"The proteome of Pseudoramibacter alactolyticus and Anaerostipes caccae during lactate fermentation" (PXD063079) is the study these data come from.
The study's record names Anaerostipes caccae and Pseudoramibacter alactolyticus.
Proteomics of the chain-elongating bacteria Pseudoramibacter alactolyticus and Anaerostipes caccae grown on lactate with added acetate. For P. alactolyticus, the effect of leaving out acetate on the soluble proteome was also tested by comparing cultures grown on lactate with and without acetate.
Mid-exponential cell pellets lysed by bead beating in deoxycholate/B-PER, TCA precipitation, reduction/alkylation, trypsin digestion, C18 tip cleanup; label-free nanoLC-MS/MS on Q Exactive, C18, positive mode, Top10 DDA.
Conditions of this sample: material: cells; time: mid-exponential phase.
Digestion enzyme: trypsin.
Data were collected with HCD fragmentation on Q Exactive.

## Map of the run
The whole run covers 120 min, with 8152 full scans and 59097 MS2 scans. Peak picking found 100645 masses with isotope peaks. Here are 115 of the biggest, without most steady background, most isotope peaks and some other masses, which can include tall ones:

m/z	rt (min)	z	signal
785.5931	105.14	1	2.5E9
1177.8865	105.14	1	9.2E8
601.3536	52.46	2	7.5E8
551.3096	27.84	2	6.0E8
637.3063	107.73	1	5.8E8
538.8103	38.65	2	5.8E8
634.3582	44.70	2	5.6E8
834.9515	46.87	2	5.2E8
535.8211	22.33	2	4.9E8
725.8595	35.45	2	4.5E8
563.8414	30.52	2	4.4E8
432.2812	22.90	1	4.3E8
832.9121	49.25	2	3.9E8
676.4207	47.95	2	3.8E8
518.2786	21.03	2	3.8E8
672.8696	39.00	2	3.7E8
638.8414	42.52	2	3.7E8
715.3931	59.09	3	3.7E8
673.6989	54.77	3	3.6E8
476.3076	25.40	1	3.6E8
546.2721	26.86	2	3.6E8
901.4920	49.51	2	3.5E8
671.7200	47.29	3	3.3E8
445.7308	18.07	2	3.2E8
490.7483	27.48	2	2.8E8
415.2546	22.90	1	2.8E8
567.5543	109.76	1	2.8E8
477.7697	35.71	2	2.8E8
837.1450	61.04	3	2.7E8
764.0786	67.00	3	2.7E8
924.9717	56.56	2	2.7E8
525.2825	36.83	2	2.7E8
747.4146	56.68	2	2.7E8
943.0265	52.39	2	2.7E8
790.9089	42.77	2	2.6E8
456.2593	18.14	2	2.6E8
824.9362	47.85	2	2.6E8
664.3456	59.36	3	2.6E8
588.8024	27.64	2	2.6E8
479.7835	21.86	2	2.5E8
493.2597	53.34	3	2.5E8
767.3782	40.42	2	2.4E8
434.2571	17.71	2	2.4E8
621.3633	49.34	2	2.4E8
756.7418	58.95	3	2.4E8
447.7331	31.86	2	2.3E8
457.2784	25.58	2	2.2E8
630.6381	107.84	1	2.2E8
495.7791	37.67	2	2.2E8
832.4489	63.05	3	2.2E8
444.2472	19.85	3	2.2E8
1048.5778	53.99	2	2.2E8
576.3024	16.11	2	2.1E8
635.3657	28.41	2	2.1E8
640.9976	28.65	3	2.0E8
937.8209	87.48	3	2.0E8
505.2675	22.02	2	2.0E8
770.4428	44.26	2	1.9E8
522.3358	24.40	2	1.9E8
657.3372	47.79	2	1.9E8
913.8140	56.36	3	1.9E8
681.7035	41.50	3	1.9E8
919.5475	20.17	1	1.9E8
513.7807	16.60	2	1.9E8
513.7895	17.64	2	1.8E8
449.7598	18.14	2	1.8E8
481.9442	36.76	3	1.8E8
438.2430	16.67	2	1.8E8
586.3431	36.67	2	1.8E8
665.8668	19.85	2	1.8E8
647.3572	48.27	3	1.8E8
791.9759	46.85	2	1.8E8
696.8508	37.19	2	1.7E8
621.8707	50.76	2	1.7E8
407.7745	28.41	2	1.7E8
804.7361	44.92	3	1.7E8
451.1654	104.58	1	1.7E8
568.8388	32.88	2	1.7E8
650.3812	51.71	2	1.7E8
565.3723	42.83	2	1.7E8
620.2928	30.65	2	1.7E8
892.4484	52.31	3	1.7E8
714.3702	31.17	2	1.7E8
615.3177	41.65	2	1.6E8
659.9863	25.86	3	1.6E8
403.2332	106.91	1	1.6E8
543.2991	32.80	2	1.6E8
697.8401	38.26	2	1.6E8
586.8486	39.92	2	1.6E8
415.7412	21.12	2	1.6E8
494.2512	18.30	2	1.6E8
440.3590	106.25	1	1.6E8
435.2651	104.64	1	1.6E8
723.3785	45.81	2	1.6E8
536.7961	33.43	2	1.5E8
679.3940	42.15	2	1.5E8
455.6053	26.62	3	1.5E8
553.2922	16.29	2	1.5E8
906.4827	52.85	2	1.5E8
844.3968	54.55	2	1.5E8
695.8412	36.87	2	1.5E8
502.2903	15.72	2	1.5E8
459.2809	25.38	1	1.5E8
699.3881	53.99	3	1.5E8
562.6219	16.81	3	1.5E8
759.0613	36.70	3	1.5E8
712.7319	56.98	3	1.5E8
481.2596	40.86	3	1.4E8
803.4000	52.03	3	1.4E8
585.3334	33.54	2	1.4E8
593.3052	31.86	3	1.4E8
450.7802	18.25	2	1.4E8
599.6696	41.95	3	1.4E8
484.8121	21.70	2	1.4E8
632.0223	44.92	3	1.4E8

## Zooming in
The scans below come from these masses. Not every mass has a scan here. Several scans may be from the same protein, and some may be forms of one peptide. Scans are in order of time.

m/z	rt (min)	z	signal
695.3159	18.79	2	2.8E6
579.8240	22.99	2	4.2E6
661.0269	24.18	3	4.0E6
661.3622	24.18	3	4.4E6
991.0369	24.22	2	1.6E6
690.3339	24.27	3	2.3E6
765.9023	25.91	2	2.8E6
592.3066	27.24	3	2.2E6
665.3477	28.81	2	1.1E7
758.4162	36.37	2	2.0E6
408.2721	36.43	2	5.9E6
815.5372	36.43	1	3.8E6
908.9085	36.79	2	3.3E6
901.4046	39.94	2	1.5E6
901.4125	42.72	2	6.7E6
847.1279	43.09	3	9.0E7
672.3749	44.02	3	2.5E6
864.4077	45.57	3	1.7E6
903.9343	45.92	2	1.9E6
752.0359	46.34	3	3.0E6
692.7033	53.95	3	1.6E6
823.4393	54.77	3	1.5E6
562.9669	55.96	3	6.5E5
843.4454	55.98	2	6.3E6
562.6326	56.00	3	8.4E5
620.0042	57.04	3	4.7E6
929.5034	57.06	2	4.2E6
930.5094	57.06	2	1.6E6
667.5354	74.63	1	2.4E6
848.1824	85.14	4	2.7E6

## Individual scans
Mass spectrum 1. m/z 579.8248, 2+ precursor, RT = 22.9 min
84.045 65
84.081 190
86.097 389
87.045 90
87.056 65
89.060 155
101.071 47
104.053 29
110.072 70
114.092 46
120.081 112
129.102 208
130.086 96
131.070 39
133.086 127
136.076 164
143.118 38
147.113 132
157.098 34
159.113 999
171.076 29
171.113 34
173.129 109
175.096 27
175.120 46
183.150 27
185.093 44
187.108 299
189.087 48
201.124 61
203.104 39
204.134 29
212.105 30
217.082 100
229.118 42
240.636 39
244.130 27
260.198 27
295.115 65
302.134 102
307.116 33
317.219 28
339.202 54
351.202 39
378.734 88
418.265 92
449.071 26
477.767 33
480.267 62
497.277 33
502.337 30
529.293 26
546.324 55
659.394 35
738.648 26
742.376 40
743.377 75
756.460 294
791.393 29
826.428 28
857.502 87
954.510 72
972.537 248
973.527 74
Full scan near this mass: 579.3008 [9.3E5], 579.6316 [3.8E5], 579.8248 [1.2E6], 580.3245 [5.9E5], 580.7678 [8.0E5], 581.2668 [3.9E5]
Sequence: SVDTPLQTGIK
Match confidence: firm
Fragment assignments: 147.113 (y1), 260.198 (y2), 317.219 (y3), 418.265 (y4), 546.324 (y5), 756.460 (y7), 378.734 (y7^2), 857.502 (y8), 972.537 (y9), 187.108 (b2), 302.134 (b3), 129.102 (y1-H2O), 130.086 (y1-NH3), 529.293 (y5-NH3), 477.767 (y9-H2O^2), 159.113 (a2), 143.118 (GI-CO internal), 171.113 (GI internal), 189.087 (DT-CO internal), 217.082 (DT internal), 339.202 (PLQ internal), 84.045 (imm(Q-NH3)), 84.081 (imm(K-NH3)), 86.097 (imm(L/I)), 101.071 (imm(Q))

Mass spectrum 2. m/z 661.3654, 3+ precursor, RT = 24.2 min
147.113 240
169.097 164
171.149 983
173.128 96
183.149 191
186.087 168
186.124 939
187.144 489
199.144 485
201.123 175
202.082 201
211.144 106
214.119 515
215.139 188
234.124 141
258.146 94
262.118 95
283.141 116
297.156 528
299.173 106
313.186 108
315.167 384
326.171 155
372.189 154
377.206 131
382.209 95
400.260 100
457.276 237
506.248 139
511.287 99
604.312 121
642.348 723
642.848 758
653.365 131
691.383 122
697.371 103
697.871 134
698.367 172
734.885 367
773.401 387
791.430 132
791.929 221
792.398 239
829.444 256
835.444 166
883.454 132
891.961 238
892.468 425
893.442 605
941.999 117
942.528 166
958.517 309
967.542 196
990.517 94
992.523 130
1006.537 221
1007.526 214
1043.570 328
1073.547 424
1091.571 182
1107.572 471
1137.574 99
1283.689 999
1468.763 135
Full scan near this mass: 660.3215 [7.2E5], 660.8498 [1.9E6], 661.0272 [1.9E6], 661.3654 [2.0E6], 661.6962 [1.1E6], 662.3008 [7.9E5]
Sequence: VVNSLGQPIDGKGPIETEK as its M+1 isotope
Match confidence: good
Fragment assignments: 147.113 (y1), 377.206 (y3), 506.248 (y4), 773.401 (y7), 958.517 (y9), 1073.547 (y10), 1283.689 (y12), 642.348 (y12^2), 1468.763 (y14), 734.885 (y14^2), 791.430 (y15^2), 891.961 (y17^2), 199.144 (b2), 313.186 (b3), 258.146 (y2-H2O), 698.367 (y6-H2O), 697.371 (y13-H2O^2), 697.871 (y13-NH3^2), 883.454 (y17-NH3^2), 382.209 (b4-H2O), 1006.537 (b10-NH3), 171.149 (a2), 283.141 (GQP internal), 297.156 (NSL-H2O internal), 299.173 (LGQ internal), 315.167 (NSL internal), 326.171 (PID internal), 372.189 (NSLG internal), 511.287 (PIDGK internal), 642.848 (y12^2+i), 791.929 (y15^2+i), 892.468 (y17^2+i)

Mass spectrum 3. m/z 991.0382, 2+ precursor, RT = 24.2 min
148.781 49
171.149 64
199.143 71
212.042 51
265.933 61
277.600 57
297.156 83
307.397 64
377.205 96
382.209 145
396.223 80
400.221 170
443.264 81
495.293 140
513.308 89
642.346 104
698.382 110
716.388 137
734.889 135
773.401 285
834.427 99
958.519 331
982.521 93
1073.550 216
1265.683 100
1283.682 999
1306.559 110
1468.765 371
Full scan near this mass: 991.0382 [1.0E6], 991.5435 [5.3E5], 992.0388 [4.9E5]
Sequence: VVNSLGQPIDGKGPIETEK
Match confidence: firm
Fragment assignments: 377.205 (y3), 716.388 (y6), 773.401 (y7), 958.519 (y9), 1073.550 (y10), 1283.682 (y12), 642.346 (y12^2), 1468.765 (y14), 734.889 (y14^2), 199.143 (b2), 400.221 (b4), 513.308 (b5), 698.382 (b7), 1265.683 (b13), 382.209 (b4-H2O), 495.293 (b5-H2O), 171.149 (a2), 982.521 (precursor-NH3^2), 396.223 (LGQP internal)

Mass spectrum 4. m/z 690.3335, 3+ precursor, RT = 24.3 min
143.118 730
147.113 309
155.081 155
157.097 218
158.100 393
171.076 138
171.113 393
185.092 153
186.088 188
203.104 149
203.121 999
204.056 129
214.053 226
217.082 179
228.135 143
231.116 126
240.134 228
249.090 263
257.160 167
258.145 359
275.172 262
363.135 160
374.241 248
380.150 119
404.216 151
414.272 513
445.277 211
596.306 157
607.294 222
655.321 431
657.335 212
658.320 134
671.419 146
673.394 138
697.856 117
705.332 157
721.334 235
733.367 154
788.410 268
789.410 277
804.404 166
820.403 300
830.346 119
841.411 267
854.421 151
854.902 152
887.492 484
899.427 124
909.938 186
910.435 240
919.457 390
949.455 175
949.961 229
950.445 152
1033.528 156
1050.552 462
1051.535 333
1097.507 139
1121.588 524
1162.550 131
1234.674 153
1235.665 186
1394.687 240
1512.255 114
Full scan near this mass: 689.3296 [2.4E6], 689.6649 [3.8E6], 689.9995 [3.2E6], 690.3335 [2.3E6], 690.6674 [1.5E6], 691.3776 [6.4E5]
Sequence: AVTDSEAC(+57.02)IAYSEEKPGIK as its M+1 isotope
Match confidence: good
Fragment assignments: 147.113 (y1), 414.272 (y4), 671.419 (y6), 887.492 (y8), 1050.552 (y9), 1121.588 (y10), 1234.674 (y11), 1394.687 (y12), 697.856 (y12^2), 733.367 (y13^2), 841.411 (y15^2), 949.455 (y17^2), 171.113 (b2), 1033.528 (y9-NH3), 143.118 (a2), 949.961 (y17^2+i)

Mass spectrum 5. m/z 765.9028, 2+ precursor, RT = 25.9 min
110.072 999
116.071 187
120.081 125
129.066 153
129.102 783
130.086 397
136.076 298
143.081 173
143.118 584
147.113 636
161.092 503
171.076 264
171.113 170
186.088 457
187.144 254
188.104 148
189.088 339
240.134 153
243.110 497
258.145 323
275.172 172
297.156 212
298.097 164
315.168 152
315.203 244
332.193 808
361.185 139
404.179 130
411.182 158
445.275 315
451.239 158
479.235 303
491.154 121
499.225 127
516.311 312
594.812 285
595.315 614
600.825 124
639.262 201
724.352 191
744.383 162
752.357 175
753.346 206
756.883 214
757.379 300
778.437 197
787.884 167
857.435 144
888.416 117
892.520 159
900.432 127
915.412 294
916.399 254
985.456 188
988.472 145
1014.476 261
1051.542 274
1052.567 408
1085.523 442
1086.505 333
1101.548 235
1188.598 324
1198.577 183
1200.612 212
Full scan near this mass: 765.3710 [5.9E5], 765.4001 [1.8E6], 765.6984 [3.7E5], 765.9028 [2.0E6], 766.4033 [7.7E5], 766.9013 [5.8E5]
Sequence: GQGVHC(+57.02)IYVAIGQK as its M+1 isotope
Match confidence: firm
Fragment assignments: 147.113 (y1), 275.172 (y2), 332.193 (y3), 445.275 (y4), 516.311 (y5), 778.437 (y7), 1051.542 (y9), 1188.598 (y10), 594.812 (y10^2), 186.088 (b2), 243.110 (b3), 479.235 (b5), 639.262 (b6), 752.357 (b7), 915.412 (b8), 1014.476 (b9), 1085.523 (b10), 129.102 (y1-H2O), 130.086 (y1-NH3), 258.145 (y2-NH3), 315.168 (y3-NH3), 499.225 (b9-NH3^2), 451.239 (a5), 724.352 (a7), 756.883 (precursor-NH3^2), 143.118 (VA-CO internal), 171.113 (VA internal), 298.097 (HC(+57.02) internal), 411.182 (HC(+57.02)I internal), 110.072 (imm(H)), 136.076 (imm(Y)), 595.315 (y10^2+i), 757.379 (precursor-NH3^2+i)

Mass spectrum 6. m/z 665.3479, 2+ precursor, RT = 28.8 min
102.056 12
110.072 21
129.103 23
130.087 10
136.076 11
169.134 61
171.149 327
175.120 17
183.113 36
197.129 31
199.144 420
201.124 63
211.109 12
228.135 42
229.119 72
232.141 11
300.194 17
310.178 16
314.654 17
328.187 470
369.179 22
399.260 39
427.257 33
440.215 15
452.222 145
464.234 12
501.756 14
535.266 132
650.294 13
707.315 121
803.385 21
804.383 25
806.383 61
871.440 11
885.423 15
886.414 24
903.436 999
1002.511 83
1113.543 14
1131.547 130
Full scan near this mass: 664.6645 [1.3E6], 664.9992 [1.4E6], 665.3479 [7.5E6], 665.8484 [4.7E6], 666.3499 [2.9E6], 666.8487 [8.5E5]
Sequence: VVEVPVGDAMTGR
Match confidence: firm
Fragment assignments: 175.120 (y1), 232.141 (y2), 464.234 (y4), 535.266 (y5), 650.294 (y6), 707.315 (y7), 806.383 (y8), 903.436 (y9), 452.222 (y9^2), 1002.511 (y10), 501.756 (y10^2), 1131.547 (y11), 199.144 (b2), 328.187 (b3), 427.257 (b4), 885.423 (y9-H2O), 886.414 (y9-NH3), 1113.543 (y11-H2O), 310.178 (b3-H2O), 171.149 (a2), 300.194 (a3), 399.260 (a4), 169.134 (VP-CO internal), 197.129 (VP internal), 201.124 (VE-CO internal), 211.109 (VE-H2O internal), 229.119 (VE internal), 369.179 (PVGD internal), 440.215 (PVGDA internal), 102.056 (imm(E))

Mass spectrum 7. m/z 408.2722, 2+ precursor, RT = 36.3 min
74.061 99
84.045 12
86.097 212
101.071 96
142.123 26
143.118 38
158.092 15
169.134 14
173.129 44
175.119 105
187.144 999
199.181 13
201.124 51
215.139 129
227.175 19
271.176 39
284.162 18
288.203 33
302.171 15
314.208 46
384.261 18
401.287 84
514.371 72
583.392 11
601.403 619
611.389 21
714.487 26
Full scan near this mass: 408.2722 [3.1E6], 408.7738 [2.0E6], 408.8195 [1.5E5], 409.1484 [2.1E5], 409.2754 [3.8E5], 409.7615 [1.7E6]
Sequence: TLSLLLR
Match confidence: firm
Fragment assignments: 175.119 (y1), 288.203 (y2), 401.287 (y3), 514.371 (y4), 601.403 (y5), 714.487 (y6), 215.139 (b2), 302.171 (b3), 158.092 (y1-NH3), 271.176 (y2-NH3), 384.261 (y3-NH3), 583.392 (y5-H2O), 284.162 (b3-H2O), 74.061 (a1), 187.144 (a2), 173.129 (LS-CO internal), 199.181 (LL-CO internal), 201.124 (LS internal), 227.175 (LL internal), 314.208 (LSL internal), 86.097 (imm(L/I))

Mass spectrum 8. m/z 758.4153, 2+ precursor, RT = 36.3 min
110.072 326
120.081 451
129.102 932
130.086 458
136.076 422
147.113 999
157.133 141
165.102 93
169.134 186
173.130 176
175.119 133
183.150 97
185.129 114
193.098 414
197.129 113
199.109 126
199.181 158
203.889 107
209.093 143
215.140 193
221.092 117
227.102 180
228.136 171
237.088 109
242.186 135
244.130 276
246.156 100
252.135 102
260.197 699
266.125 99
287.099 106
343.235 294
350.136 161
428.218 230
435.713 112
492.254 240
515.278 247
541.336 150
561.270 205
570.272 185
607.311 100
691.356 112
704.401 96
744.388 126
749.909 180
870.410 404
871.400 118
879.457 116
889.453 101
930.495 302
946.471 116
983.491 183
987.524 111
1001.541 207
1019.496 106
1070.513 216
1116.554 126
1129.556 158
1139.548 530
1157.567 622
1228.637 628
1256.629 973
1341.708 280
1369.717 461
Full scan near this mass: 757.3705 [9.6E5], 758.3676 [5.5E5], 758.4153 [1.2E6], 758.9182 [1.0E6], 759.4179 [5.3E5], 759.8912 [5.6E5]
Sequence: MNLRPEEISSVIK
Match confidence: firm
Fragment assignments: 147.113 (y1), 260.197 (y2), 1001.541 (y9), 515.278 (b4), 870.410 (b7), 435.713 (b7^2), 983.491 (b8), 492.254 (b8^2), 1070.513 (b9), 1157.567 (b10), 1256.629 (b11), 1369.717 (b12), 129.102 (y1-H2O), 130.086 (y1-NH3), 242.186 (y2-H2O), 1139.548 (b10-H2O), 570.272 (b10-H2O^2), 1228.637 (a11), 749.909 (precursor-NH3^2), 199.109 (PE-CO internal), 209.093 (PE-H2O internal), 227.102 (PE internal), 228.136 (NL internal)

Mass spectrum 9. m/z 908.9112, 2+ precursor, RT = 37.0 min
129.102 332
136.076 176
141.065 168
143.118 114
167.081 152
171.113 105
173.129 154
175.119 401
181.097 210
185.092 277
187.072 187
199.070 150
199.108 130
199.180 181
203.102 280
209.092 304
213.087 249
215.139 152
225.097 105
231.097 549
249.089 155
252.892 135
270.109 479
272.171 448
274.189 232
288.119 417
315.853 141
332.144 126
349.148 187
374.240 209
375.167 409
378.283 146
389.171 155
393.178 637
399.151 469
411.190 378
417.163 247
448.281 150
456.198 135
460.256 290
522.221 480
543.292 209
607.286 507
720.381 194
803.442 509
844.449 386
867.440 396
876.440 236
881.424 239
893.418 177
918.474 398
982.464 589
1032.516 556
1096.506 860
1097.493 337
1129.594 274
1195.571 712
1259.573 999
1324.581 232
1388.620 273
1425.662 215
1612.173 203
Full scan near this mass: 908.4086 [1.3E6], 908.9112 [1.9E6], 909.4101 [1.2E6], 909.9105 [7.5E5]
Sequence: EPTTEYNDFIM(+15.99)GEVR
Match confidence: firm
Fragment assignments: 175.119 (y1), 274.189 (y2), 460.256 (y4), 607.286 (y5), 720.381 (y6), 867.440 (y7), 982.464 (y8), 1096.506 (y9), 1259.573 (y10), 1388.620 (y11), 543.292 (y5-CH4SO), 803.442 (y7-CH4SO), 918.474 (y8-CH4SO), 1032.516 (y9-CH4SO), 1195.571 (y10-CH4SO), 1425.662 (y12-CH4SO), 209.092 (b2-H2O), 411.190 (b4-H2O), 199.108 (a2), 332.144 (TTE internal), 136.076 (imm(Y))

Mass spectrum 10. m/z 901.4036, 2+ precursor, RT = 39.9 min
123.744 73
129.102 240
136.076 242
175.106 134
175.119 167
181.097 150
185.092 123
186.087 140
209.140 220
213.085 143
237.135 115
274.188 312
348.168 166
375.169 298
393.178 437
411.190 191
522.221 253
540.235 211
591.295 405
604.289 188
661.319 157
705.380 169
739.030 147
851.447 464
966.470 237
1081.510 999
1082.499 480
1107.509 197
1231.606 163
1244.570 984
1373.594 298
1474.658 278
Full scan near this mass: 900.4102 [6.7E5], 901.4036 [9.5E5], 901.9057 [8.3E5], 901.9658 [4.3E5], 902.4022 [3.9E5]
Compared with scan 9, the neutral mass is about 15.02 Da lighter. Recurring here: that scan's y1 and y2. Moved by the same mass: that scan's y9 to 1081.510, y10 to 1244.570, y11 to 1373.594.
Sequence: EPTTEYN(+0.98)DFIMGEVR
Match confidence: firm
Fragment assignments: 175.119 (y1), 274.188 (y2), 591.295 (y5), 851.447 (y7), 966.470 (y8), 1081.510 (y9), 1244.570 (y10), 1373.594 (y11), 1474.658 (y12), 411.190 (b4-H2O), 540.235 (b5-H2O), 136.076 (imm(Y))

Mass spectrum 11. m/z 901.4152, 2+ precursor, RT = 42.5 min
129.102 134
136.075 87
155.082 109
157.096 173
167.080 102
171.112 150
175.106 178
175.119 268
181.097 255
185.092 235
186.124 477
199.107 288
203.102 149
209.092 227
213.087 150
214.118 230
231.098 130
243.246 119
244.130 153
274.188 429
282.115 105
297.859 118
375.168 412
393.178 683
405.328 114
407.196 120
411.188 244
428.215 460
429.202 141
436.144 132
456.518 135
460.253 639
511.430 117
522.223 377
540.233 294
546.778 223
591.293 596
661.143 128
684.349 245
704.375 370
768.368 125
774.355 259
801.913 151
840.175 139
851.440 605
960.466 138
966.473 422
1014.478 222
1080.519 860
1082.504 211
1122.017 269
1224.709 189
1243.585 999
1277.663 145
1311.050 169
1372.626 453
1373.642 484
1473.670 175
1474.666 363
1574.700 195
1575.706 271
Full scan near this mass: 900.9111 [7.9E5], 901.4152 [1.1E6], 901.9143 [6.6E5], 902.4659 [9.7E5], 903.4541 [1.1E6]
Sequence: EPTTEYNDFIMGEVR as its M+1 isotope
Match confidence: firm
Fragment assignments: 175.119 (y1), 274.188 (y2), 460.253 (y4), 591.293 (y5), 704.375 (y6), 851.440 (y7), 966.473 (y8), 1080.519 (y9), 1243.585 (y10), 1372.626 (y11), 1473.670 (y12), 429.202 (b4), 209.092 (b2-H2O), 411.188 (b4-H2O), 540.233 (b5-H2O), 199.107 (a2), 175.106 (TT-CO internal), 185.092 (TT-H2O internal), 203.102 (TT internal), 213.087 (TE-H2O internal), 231.098 (TE internal), 136.075 (imm(Y)), 1474.666 (y12+i)

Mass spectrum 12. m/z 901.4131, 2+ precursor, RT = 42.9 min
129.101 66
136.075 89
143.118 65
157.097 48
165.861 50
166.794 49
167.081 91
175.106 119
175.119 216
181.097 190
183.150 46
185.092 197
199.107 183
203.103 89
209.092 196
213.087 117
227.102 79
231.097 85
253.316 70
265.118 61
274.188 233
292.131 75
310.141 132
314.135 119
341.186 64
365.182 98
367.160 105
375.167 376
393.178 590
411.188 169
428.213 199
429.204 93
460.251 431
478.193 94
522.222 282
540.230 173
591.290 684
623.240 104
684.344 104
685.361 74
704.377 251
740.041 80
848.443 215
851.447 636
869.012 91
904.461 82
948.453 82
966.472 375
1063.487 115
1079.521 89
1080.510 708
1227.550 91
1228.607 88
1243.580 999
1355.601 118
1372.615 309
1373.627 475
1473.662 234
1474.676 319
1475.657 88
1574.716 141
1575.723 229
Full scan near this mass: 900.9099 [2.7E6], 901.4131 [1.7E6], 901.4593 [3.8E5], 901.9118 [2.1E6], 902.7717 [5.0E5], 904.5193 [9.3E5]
Sequence: EPTTEYNDFIMGEVR as its M+1 isotope
Match confidence: firm
Fragment assignments: 175.119 (y1), 274.188 (y2), 460.251 (y4), 591.290 (y5), 704.377 (y6), 851.447 (y7), 966.472 (y8), 1080.510 (y9), 1243.580 (y10), 1372.615 (y11), 1473.662 (y12), 1574.716 (y13), 227.102 (b2), 429.204 (b4), 948.453 (y8-H2O), 1063.487 (y9-NH3), 1355.601 (y11-NH3), 209.092 (b2-H2O), 310.141 (b3-H2O), 411.188 (b4-H2O), 540.230 (b5-H2O), 199.107 (a2), 175.106 (TT-CO internal), 185.092 (TT-H2O internal), 203.103 (TT internal), 213.087 (TE-H2O internal), 231.097 (TE internal), 136.075 (imm(Y)), 1373.627 (y11+i), 1474.676 (y12+i), 1575.723 (y13+i)

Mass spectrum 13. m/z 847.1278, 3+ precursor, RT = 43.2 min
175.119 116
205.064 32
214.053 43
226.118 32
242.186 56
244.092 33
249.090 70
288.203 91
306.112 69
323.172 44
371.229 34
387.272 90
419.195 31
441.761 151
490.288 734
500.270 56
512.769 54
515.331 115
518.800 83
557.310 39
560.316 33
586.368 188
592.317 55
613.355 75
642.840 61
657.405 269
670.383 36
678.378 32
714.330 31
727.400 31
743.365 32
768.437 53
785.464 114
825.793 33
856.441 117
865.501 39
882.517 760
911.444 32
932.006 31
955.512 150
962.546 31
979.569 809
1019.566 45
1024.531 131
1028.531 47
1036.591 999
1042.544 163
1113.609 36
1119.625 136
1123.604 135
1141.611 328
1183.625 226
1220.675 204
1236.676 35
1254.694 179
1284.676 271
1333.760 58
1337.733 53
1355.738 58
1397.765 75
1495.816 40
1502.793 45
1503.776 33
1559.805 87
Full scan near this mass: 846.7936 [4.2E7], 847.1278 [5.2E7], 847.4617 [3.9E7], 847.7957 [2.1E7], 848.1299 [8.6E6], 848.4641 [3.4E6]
Sequence: LKEELGGEVSVITM(+15.99)GPPQAAQVIR as its M+1 isotope
Match confidence: good
Fragment assignments: 175.119 (y1), 288.203 (y2), 387.272 (y3), 515.331 (y4), 586.368 (y5), 657.405 (y6), 785.464 (y7), 882.517 (y8), 441.761 (y8^2), 979.569 (y9), 490.288 (y9^2), 1036.591 (y10), 518.800 (y10^2), 1183.625 (y11), 592.317 (y11^2), 1284.676 (y12), 642.840 (y12^2), 1397.765 (y13), 242.186 (b2), 371.229 (b3), 500.270 (b4), 613.355 (b5), 670.383 (b6), 727.400 (b7), 856.441 (b8), 955.512 (b9), 1042.544 (b10), 1141.611 (b11), 1254.694 (b12), 1355.738 (b13), 678.378 (b13^2), 1559.805 (b15), 768.437 (y7-NH3), 962.546 (y9-NH3), 1019.566 (y10-NH3), 1119.625 (y11-CH4SO), 560.316 (y11-CH4SO^2), 1220.675 (y12-CH4SO), 1333.760 (y13-CH4SO), 1024.531 (b10-H2O), 512.769 (b10-H2O^2), 1123.604 (b11-H2O), 1236.676 (b12-H2O), 1337.733 (b13-H2O), 1113.609 (a11), 205.064 (M(+15.99)G internal), 226.118 (PQ internal), 244.092 (GGE internal), 249.090 (TM(+15.99) internal), 306.112 (TM(+15.99)G internal), 323.172 (PPQ internal), 419.195 (ITM(+15.99)G internal)

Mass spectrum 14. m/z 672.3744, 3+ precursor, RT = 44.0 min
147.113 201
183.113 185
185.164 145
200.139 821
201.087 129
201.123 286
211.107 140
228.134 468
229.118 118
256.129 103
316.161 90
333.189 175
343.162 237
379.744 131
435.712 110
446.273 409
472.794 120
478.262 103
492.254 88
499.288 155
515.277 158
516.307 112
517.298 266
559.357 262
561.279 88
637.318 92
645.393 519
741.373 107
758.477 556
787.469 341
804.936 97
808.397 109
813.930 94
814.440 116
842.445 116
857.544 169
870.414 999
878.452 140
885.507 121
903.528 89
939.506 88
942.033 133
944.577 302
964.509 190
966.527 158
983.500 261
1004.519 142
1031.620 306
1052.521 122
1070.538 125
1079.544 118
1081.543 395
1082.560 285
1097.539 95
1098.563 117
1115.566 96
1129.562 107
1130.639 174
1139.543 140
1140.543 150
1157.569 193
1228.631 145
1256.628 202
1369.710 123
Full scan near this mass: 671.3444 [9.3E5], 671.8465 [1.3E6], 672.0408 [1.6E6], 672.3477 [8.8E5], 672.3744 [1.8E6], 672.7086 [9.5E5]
Sequence: MNLRPEEISSVIKEQIK as its M+1 isotope
Match confidence: firm
Fragment assignments: 147.113 (y1), 517.298 (y4), 645.393 (y5), 758.477 (y6), 379.744 (y6^2), 857.544 (y7), 944.577 (y8), 472.794 (y8^2), 1031.620 (y9), 516.307 (y9^2), 942.033 (y16^2), 515.277 (b4), 741.373 (b6), 870.414 (b7), 435.712 (b7^2), 983.500 (b8), 492.254 (b8^2), 1070.538 (b9), 1157.569 (b10), 1256.628 (b11), 1369.710 (b12), 813.930 (b14^2), 499.288 (y4-H2O), 1052.521 (b9-H2O), 1139.543 (b10-H2O), 1140.543 (b10-NH3), 804.936 (b14-H2O^2), 1129.562 (a10), 1228.631 (a11), 183.113 (IS-H2O internal), 200.139 (NL-CO internal), 201.123 (IS internal), 228.134 (NL internal)

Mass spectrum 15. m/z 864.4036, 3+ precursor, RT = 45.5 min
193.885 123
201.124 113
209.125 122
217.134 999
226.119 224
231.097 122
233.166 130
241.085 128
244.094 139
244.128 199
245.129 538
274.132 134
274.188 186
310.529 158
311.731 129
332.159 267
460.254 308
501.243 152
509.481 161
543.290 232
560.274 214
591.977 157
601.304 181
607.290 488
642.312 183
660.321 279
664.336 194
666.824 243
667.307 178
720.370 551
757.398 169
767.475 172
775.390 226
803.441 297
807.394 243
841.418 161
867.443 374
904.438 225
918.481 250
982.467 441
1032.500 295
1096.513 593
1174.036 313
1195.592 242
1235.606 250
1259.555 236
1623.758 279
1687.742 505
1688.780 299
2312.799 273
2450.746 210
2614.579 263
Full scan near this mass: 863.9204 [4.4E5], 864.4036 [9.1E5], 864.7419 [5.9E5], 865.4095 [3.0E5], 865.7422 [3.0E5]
Relative to scan 9, the neutral mass is about 774.38 Da heavier. Shared peaks include scan 9's y2, y4, y5, y6, y7, y8, y9 and y10.
Sequence: PFSLDSKEPTTEYNDFIM(+15.99)GEVR
Match confidence: firm
Fragment assignments: 274.188 (y2), 460.254 (y4), 607.290 (y5), 720.370 (y6), 867.443 (y7), 982.467 (y8), 1096.513 (y9), 1259.555 (y10), 1687.742 (y14), 1174.036 (y20^2), 245.129 (b2), 332.159 (b3), 560.274 (b5), 775.390 (b7), 904.438 (b8), 501.243 (b9^2), 666.824 (b12^2), 543.290 (y5-CH4SO), 803.441 (y7-CH4SO), 1623.758 (y14-CH4SO), 757.398 (b7-H2O), 217.134 (a2), 201.124 (SL internal), 231.097 (TE internal)

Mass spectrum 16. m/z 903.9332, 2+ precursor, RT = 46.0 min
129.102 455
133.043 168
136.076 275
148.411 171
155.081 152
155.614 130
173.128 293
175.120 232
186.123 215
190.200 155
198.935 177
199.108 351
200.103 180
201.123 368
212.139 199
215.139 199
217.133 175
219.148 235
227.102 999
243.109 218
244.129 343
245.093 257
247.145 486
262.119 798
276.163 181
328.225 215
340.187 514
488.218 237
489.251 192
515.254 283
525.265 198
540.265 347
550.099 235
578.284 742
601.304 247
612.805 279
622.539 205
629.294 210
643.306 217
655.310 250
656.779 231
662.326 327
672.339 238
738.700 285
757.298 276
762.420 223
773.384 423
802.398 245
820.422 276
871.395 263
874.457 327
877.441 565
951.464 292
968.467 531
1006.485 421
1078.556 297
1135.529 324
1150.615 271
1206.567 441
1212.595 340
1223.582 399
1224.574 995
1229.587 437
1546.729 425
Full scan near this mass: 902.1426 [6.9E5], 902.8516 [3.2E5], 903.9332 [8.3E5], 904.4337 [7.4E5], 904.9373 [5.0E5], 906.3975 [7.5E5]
Sequence: FNPELAEEGKNPFSLD
Match confidence: firm
Fragment assignments: 578.284 (y5), 820.422 (y7), 877.441 (y8), 1006.485 (y9), 1135.529 (y10), 1206.567 (y11), 773.384 (y14^2), 262.119 (b2), 488.218 (b4), 601.304 (b5), 672.339 (b6), 1229.587 (b11), 802.398 (y7-H2O), 245.093 (b2-NH3), 655.310 (b6-NH3), 340.187 (PEL internal), 540.265 (PELAE internal)

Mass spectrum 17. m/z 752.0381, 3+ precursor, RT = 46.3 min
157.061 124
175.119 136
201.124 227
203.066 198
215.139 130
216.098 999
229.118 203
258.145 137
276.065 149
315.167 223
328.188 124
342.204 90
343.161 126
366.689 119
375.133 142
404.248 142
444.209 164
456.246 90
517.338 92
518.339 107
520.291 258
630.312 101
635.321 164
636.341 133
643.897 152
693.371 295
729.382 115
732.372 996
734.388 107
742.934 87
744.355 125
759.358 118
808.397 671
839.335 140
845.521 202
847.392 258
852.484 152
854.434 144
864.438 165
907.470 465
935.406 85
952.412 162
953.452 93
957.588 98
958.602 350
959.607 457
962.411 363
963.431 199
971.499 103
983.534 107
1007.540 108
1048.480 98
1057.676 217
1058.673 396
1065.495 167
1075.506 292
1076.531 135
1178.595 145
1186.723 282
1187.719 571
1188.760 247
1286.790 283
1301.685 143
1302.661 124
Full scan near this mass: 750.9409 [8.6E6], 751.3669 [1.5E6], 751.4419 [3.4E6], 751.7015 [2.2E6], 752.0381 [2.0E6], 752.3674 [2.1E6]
Sequence: SDENANAHILLLDDPDTIMR as its M+1 isotope
Match confidence: firm
Fragment assignments: 175.119 (y1), 520.291 (y4), 635.321 (y5), 732.372 (y6), 366.689 (y6^2), 847.392 (y7), 962.411 (y8), 1075.506 (y9), 1301.685 (y11), 203.066 (b2), 839.335 (b8), 952.412 (b9), 1065.495 (b10), 1178.595 (b11), 1048.480 (b10-NH3), 342.204 (LLD internal)

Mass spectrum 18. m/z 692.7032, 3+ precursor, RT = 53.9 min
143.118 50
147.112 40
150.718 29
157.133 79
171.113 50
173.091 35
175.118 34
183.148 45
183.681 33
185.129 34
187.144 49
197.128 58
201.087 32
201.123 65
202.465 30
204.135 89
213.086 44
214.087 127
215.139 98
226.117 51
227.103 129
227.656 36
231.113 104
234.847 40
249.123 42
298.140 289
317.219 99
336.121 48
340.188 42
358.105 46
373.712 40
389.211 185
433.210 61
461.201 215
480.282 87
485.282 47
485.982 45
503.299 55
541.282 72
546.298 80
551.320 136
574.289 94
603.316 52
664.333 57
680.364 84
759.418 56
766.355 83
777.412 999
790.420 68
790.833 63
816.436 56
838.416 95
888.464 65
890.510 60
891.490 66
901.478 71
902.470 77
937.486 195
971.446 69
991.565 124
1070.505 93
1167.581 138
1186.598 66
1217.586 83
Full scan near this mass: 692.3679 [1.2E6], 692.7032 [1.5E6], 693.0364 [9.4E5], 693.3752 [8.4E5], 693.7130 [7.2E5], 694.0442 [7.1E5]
Sequence: FNKIYGDVFTIPEAYIGK as its M+1 isotope
Match confidence: firm
Fragment assignments: 147.112 (y1), 204.135 (y2), 317.219 (y3), 480.282 (y4), 551.320 (y5), 680.364 (y6), 777.412 (y7), 389.211 (y7^2), 890.510 (y8), 503.299 (b4), 838.416 (b7), 937.486 (b8), 485.282 (b4-H2O), 1167.581 (b10-H2O), 143.118 (IG-CO internal), 171.113 (IG internal), 173.091 (EA-CO internal), 187.144 (TI-CO internal), 197.128 (TI-H2O internal), 201.087 (EA internal), 215.139 (TI internal), 227.103 (PE internal), 231.113 (FT-H2O internal), 249.123 (FT internal), 298.140 (PEA internal), 336.121 (YGD internal), 340.188 (IPE internal), 461.201 (PEAY internal), 574.289 (PEAYI internal)

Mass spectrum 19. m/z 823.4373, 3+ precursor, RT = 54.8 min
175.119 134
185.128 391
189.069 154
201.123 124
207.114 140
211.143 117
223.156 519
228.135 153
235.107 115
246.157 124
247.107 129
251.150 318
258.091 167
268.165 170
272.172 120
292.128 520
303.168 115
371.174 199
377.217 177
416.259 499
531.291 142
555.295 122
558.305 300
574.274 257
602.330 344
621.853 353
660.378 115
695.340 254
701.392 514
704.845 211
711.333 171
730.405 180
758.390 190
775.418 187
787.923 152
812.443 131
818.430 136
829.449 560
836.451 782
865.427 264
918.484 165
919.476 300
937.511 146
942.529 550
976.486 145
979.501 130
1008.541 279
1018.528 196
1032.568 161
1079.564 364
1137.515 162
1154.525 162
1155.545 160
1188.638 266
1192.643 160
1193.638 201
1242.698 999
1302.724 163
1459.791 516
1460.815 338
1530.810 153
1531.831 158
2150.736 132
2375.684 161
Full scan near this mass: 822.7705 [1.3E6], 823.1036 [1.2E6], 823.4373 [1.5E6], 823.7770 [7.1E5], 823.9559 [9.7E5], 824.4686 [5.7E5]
Sequence: QYSTKLETSDIGTVIQVADGIAR as its M+3 isotope
Match confidence: fair
Other candidates: Q(+0.98)YSTKLETSDIGTVIQVADGIAR as its M+2 isotope (speculative)
A deamidated peptide is hard to tell from a heavier isotope of the unmodified one.
Fragment assignments, assuming the first: 175.119 (y1), 246.157 (y2), 416.259 (y4), 531.291 (y5), 602.330 (y6), 701.392 (y7), 829.449 (y8), 942.529 (y9), 292.128 (b2)

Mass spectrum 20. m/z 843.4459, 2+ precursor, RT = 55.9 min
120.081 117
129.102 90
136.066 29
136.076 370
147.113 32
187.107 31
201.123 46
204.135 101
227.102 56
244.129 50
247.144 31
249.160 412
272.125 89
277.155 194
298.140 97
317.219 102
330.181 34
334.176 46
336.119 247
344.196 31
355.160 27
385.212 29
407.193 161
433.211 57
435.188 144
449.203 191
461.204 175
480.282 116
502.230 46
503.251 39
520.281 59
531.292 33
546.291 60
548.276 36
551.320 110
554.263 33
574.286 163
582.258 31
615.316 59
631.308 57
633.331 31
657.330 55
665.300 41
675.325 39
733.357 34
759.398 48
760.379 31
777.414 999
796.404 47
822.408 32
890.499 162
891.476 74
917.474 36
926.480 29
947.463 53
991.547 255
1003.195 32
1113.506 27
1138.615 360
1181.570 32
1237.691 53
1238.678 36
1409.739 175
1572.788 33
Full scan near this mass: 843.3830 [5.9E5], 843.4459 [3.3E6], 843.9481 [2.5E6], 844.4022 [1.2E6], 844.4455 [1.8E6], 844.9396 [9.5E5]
Sequence: IYGDVFTIPEAYIGK
Match confidence: firm
Fragment assignments: 147.113 (y1), 204.135 (y2), 317.219 (y3), 480.282 (y4), 551.320 (y5), 777.414 (y7), 890.499 (y8), 991.547 (y9), 1138.615 (y10), 1237.691 (y11), 1409.739 (y13), 1572.788 (y14), 277.155 (b2), 334.176 (b3), 449.203 (b4), 548.276 (b5), 129.102 (y1-H2O), 187.107 (y2-NH3), 759.398 (y7-H2O), 249.160 (a2), 520.281 (a5), 227.102 (PE internal), 247.144 (VF internal), 272.125 (GDV internal), 298.140 (PEA internal), 336.119 (YGD internal), 435.188 (YGDV internal), 461.204 (PEAY internal), 574.286 (PEAYI internal), 631.308 (PEAYIG internal), 120.081 (imm(F)), 136.076 (imm(Y))

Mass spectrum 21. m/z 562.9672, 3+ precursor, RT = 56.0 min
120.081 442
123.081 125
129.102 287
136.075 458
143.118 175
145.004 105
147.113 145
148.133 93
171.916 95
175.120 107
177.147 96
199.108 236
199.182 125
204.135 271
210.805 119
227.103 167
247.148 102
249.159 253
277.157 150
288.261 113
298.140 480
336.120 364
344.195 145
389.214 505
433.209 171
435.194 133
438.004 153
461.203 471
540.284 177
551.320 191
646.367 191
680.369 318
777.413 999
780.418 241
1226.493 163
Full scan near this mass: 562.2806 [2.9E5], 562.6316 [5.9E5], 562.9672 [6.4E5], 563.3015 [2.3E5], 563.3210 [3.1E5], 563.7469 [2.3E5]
Sequence: IYGDVFTIPEAYIGK as its M+1 isotope
Match confidence: good
Fragment assignments: 147.113 (y1), 204.135 (y2), 551.320 (y5), 680.369 (y6), 777.413 (y7), 389.214 (y7^2), 277.157 (b2), 129.102 (y1-H2O), 249.159 (a2), 199.108 (PE-CO internal), 227.103 (PE internal), 298.140 (PEA internal), 336.120 (YGD internal), 461.203 (PEAY internal), 120.081 (imm(F)), 136.075 (imm(Y))

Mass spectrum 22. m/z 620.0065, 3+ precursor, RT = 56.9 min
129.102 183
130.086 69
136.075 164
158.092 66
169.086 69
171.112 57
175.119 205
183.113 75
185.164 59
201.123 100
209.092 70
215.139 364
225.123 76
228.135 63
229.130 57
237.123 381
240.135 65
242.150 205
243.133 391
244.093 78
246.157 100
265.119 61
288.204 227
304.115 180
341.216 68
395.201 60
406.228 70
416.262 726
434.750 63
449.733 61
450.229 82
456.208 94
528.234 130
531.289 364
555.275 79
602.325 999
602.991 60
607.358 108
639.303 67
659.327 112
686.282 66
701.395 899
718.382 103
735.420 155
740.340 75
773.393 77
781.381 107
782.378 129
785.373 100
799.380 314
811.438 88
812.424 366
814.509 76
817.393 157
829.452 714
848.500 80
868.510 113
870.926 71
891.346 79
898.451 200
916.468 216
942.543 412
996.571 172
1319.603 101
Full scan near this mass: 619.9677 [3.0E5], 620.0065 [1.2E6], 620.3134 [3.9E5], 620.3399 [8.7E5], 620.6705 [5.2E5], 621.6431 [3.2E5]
Sequence: LETSDIGTVIQVADGIAR
Match confidence: firm
Fragment assignments: 175.119 (y1), 246.157 (y2), 416.262 (y4), 531.289 (y5), 602.325 (y6), 701.395 (y7), 829.452 (y8), 942.543 (y9), 243.133 (b2), 659.327 (b6), 817.393 (b8), 916.468 (b9), 158.092 (y1-NH3), 229.130 (y2-NH3), 811.438 (y8-H2O), 812.424 (y8-NH3), 406.228 (y8-H2O^2), 225.123 (b2-H2O), 528.234 (b5-H2O), 799.380 (b8-H2O), 898.451 (b9-H2O), 215.139 (a2), 171.112 (IG internal), 183.113 (TV-H2O internal), 201.123 (TV internal), 228.135 (QV internal), 242.150 (IQ internal), 244.093 (ADG internal), 304.115 (TSD internal), 341.216 (VIQ internal)

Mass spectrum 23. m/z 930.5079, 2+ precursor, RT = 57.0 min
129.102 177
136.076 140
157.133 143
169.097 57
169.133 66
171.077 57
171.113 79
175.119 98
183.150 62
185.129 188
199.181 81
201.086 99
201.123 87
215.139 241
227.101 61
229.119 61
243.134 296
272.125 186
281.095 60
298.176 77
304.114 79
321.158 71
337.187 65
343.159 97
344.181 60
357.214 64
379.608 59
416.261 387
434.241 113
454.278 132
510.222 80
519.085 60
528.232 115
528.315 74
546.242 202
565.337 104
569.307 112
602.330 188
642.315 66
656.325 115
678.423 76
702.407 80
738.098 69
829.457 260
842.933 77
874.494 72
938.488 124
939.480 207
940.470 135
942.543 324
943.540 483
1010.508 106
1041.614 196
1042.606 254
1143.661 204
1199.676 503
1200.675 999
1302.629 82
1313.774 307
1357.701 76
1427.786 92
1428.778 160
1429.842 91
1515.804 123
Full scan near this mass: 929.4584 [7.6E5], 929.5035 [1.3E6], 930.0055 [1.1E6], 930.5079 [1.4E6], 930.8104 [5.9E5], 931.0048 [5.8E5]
Sequence: LETSDIGTVIQVADGIAR as its M+2 isotope
Match confidence: firm
Fragment assignments: 175.119 (y1), 416.261 (y4), 602.330 (y6), 829.457 (y8), 942.543 (y9), 1041.614 (y10), 1199.676 (y12), 1427.786 (y14), 243.134 (b2), 344.181 (b3), 546.242 (b5), 528.232 (b5-H2O), 215.139 (a2), 304.114 (TSD internal), 343.159 (VADG internal), 943.540 (y9+i), 1200.675 (y12+i), 1428.778 (y14+i)

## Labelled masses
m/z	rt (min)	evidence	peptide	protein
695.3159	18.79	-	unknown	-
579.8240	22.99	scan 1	SVDTPLQTGIK	atpA
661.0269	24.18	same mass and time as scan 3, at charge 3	VVNSLGQPIDGKGPIETEK	atpA
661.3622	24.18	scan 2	VVNSLGQPIDGKGPIETEK as its M+1 isotope	atpA
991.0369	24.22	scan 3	VVNSLGQPIDGKGPIETEK	atpA
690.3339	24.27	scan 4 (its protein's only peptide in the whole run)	AVTDSEAC(+57.02)IAYSEEKPGIK as its M+1 isotope	trpS (rests on one peptide)
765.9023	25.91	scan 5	GQGVHC(+57.02)IYVAIGQK as its M+1 isotope	atpA
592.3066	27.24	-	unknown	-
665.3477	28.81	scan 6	VVEVPVGDAMTGR	atpA
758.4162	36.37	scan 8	MNLRPEEISSVIK	atpA
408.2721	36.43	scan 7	TLSLLLR	atpA
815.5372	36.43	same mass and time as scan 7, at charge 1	TLSLLLR	atpA
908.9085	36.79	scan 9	EPTTEYNDFIM(+15.99)GEVR	nifJ
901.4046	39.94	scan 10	EPTTEYN(+0.98)DFIMGEVR	nifJ
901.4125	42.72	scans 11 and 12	EPTTEYNDFIMGEVR as its M+1 isotope	nifJ
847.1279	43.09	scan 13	LKEELGGEVSVITM(+15.99)GPPQAAQVIR as its M+1 isotope	Electron transfer flavoprotein small subunit (B0MCQ9)
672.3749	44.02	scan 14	MNLRPEEISSVIKEQIK as its M+1 isotope	atpA
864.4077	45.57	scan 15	PFSLDSKEPTTEYNDFIM(+15.99)GEVR	nifJ
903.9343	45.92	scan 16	FNPELAEEGKNPFSLD	nifJ
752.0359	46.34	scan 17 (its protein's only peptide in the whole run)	SDENANAHILLLDDPDTIMR as its M+1 isotope	trpS (rests on one peptide)
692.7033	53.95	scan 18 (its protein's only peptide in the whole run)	FNKIYGDVFTIPEAYIGK as its M+1 isotope	trpS (rests on one peptide)
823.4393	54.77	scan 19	QYSTKLETSDIGTVIQVADGIAR as its M+3 isotope (uncertain)	atpA
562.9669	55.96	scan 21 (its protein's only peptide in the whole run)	IYGDVFTIPEAYIGK as its M+1 isotope	trpS (rests on one peptide)
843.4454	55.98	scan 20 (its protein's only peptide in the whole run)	IYGDVFTIPEAYIGK	trpS (rests on one peptide)
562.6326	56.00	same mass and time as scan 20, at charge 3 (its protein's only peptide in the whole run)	IYGDVFTIPEAYIGK	trpS (rests on one peptide)
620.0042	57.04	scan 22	LETSDIGTVIQVADGIAR	atpA
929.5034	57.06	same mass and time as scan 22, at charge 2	LETSDIGTVIQVADGIAR	atpA
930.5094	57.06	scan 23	LETSDIGTVIQVADGIAR as its M+2 isotope	atpA
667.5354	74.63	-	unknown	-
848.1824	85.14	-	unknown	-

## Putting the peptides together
- Scans 1, 2, 3, 5, 6, 7, 8, 14, 19, 22 and 23: 9 peptides of ATP synthase subunit alpha (atpA, B0MFM7, Anaerostipes caccae). These scans cover residues 1-40, 94-125, 141-151, 188-201 and 272-278 of its 503 residues.
- Scans 4, 17, 18, 20 and 21: 4 peptides of Tryptophan--tRNA ligase (trpS, B0MA28, Anaerostipes caccae). These scans cover residues 181-198, 216-235 and 240-258 of its 349 residues.
- Scans 9, 10, 11, 12, 15 and 16: 3 peptides of Pyruvate:ferredoxin oxidoreductase (nifJ, B0MBA7, Anaerostipes caccae). These scans cover residues 1106-1138 of its 1174 residues.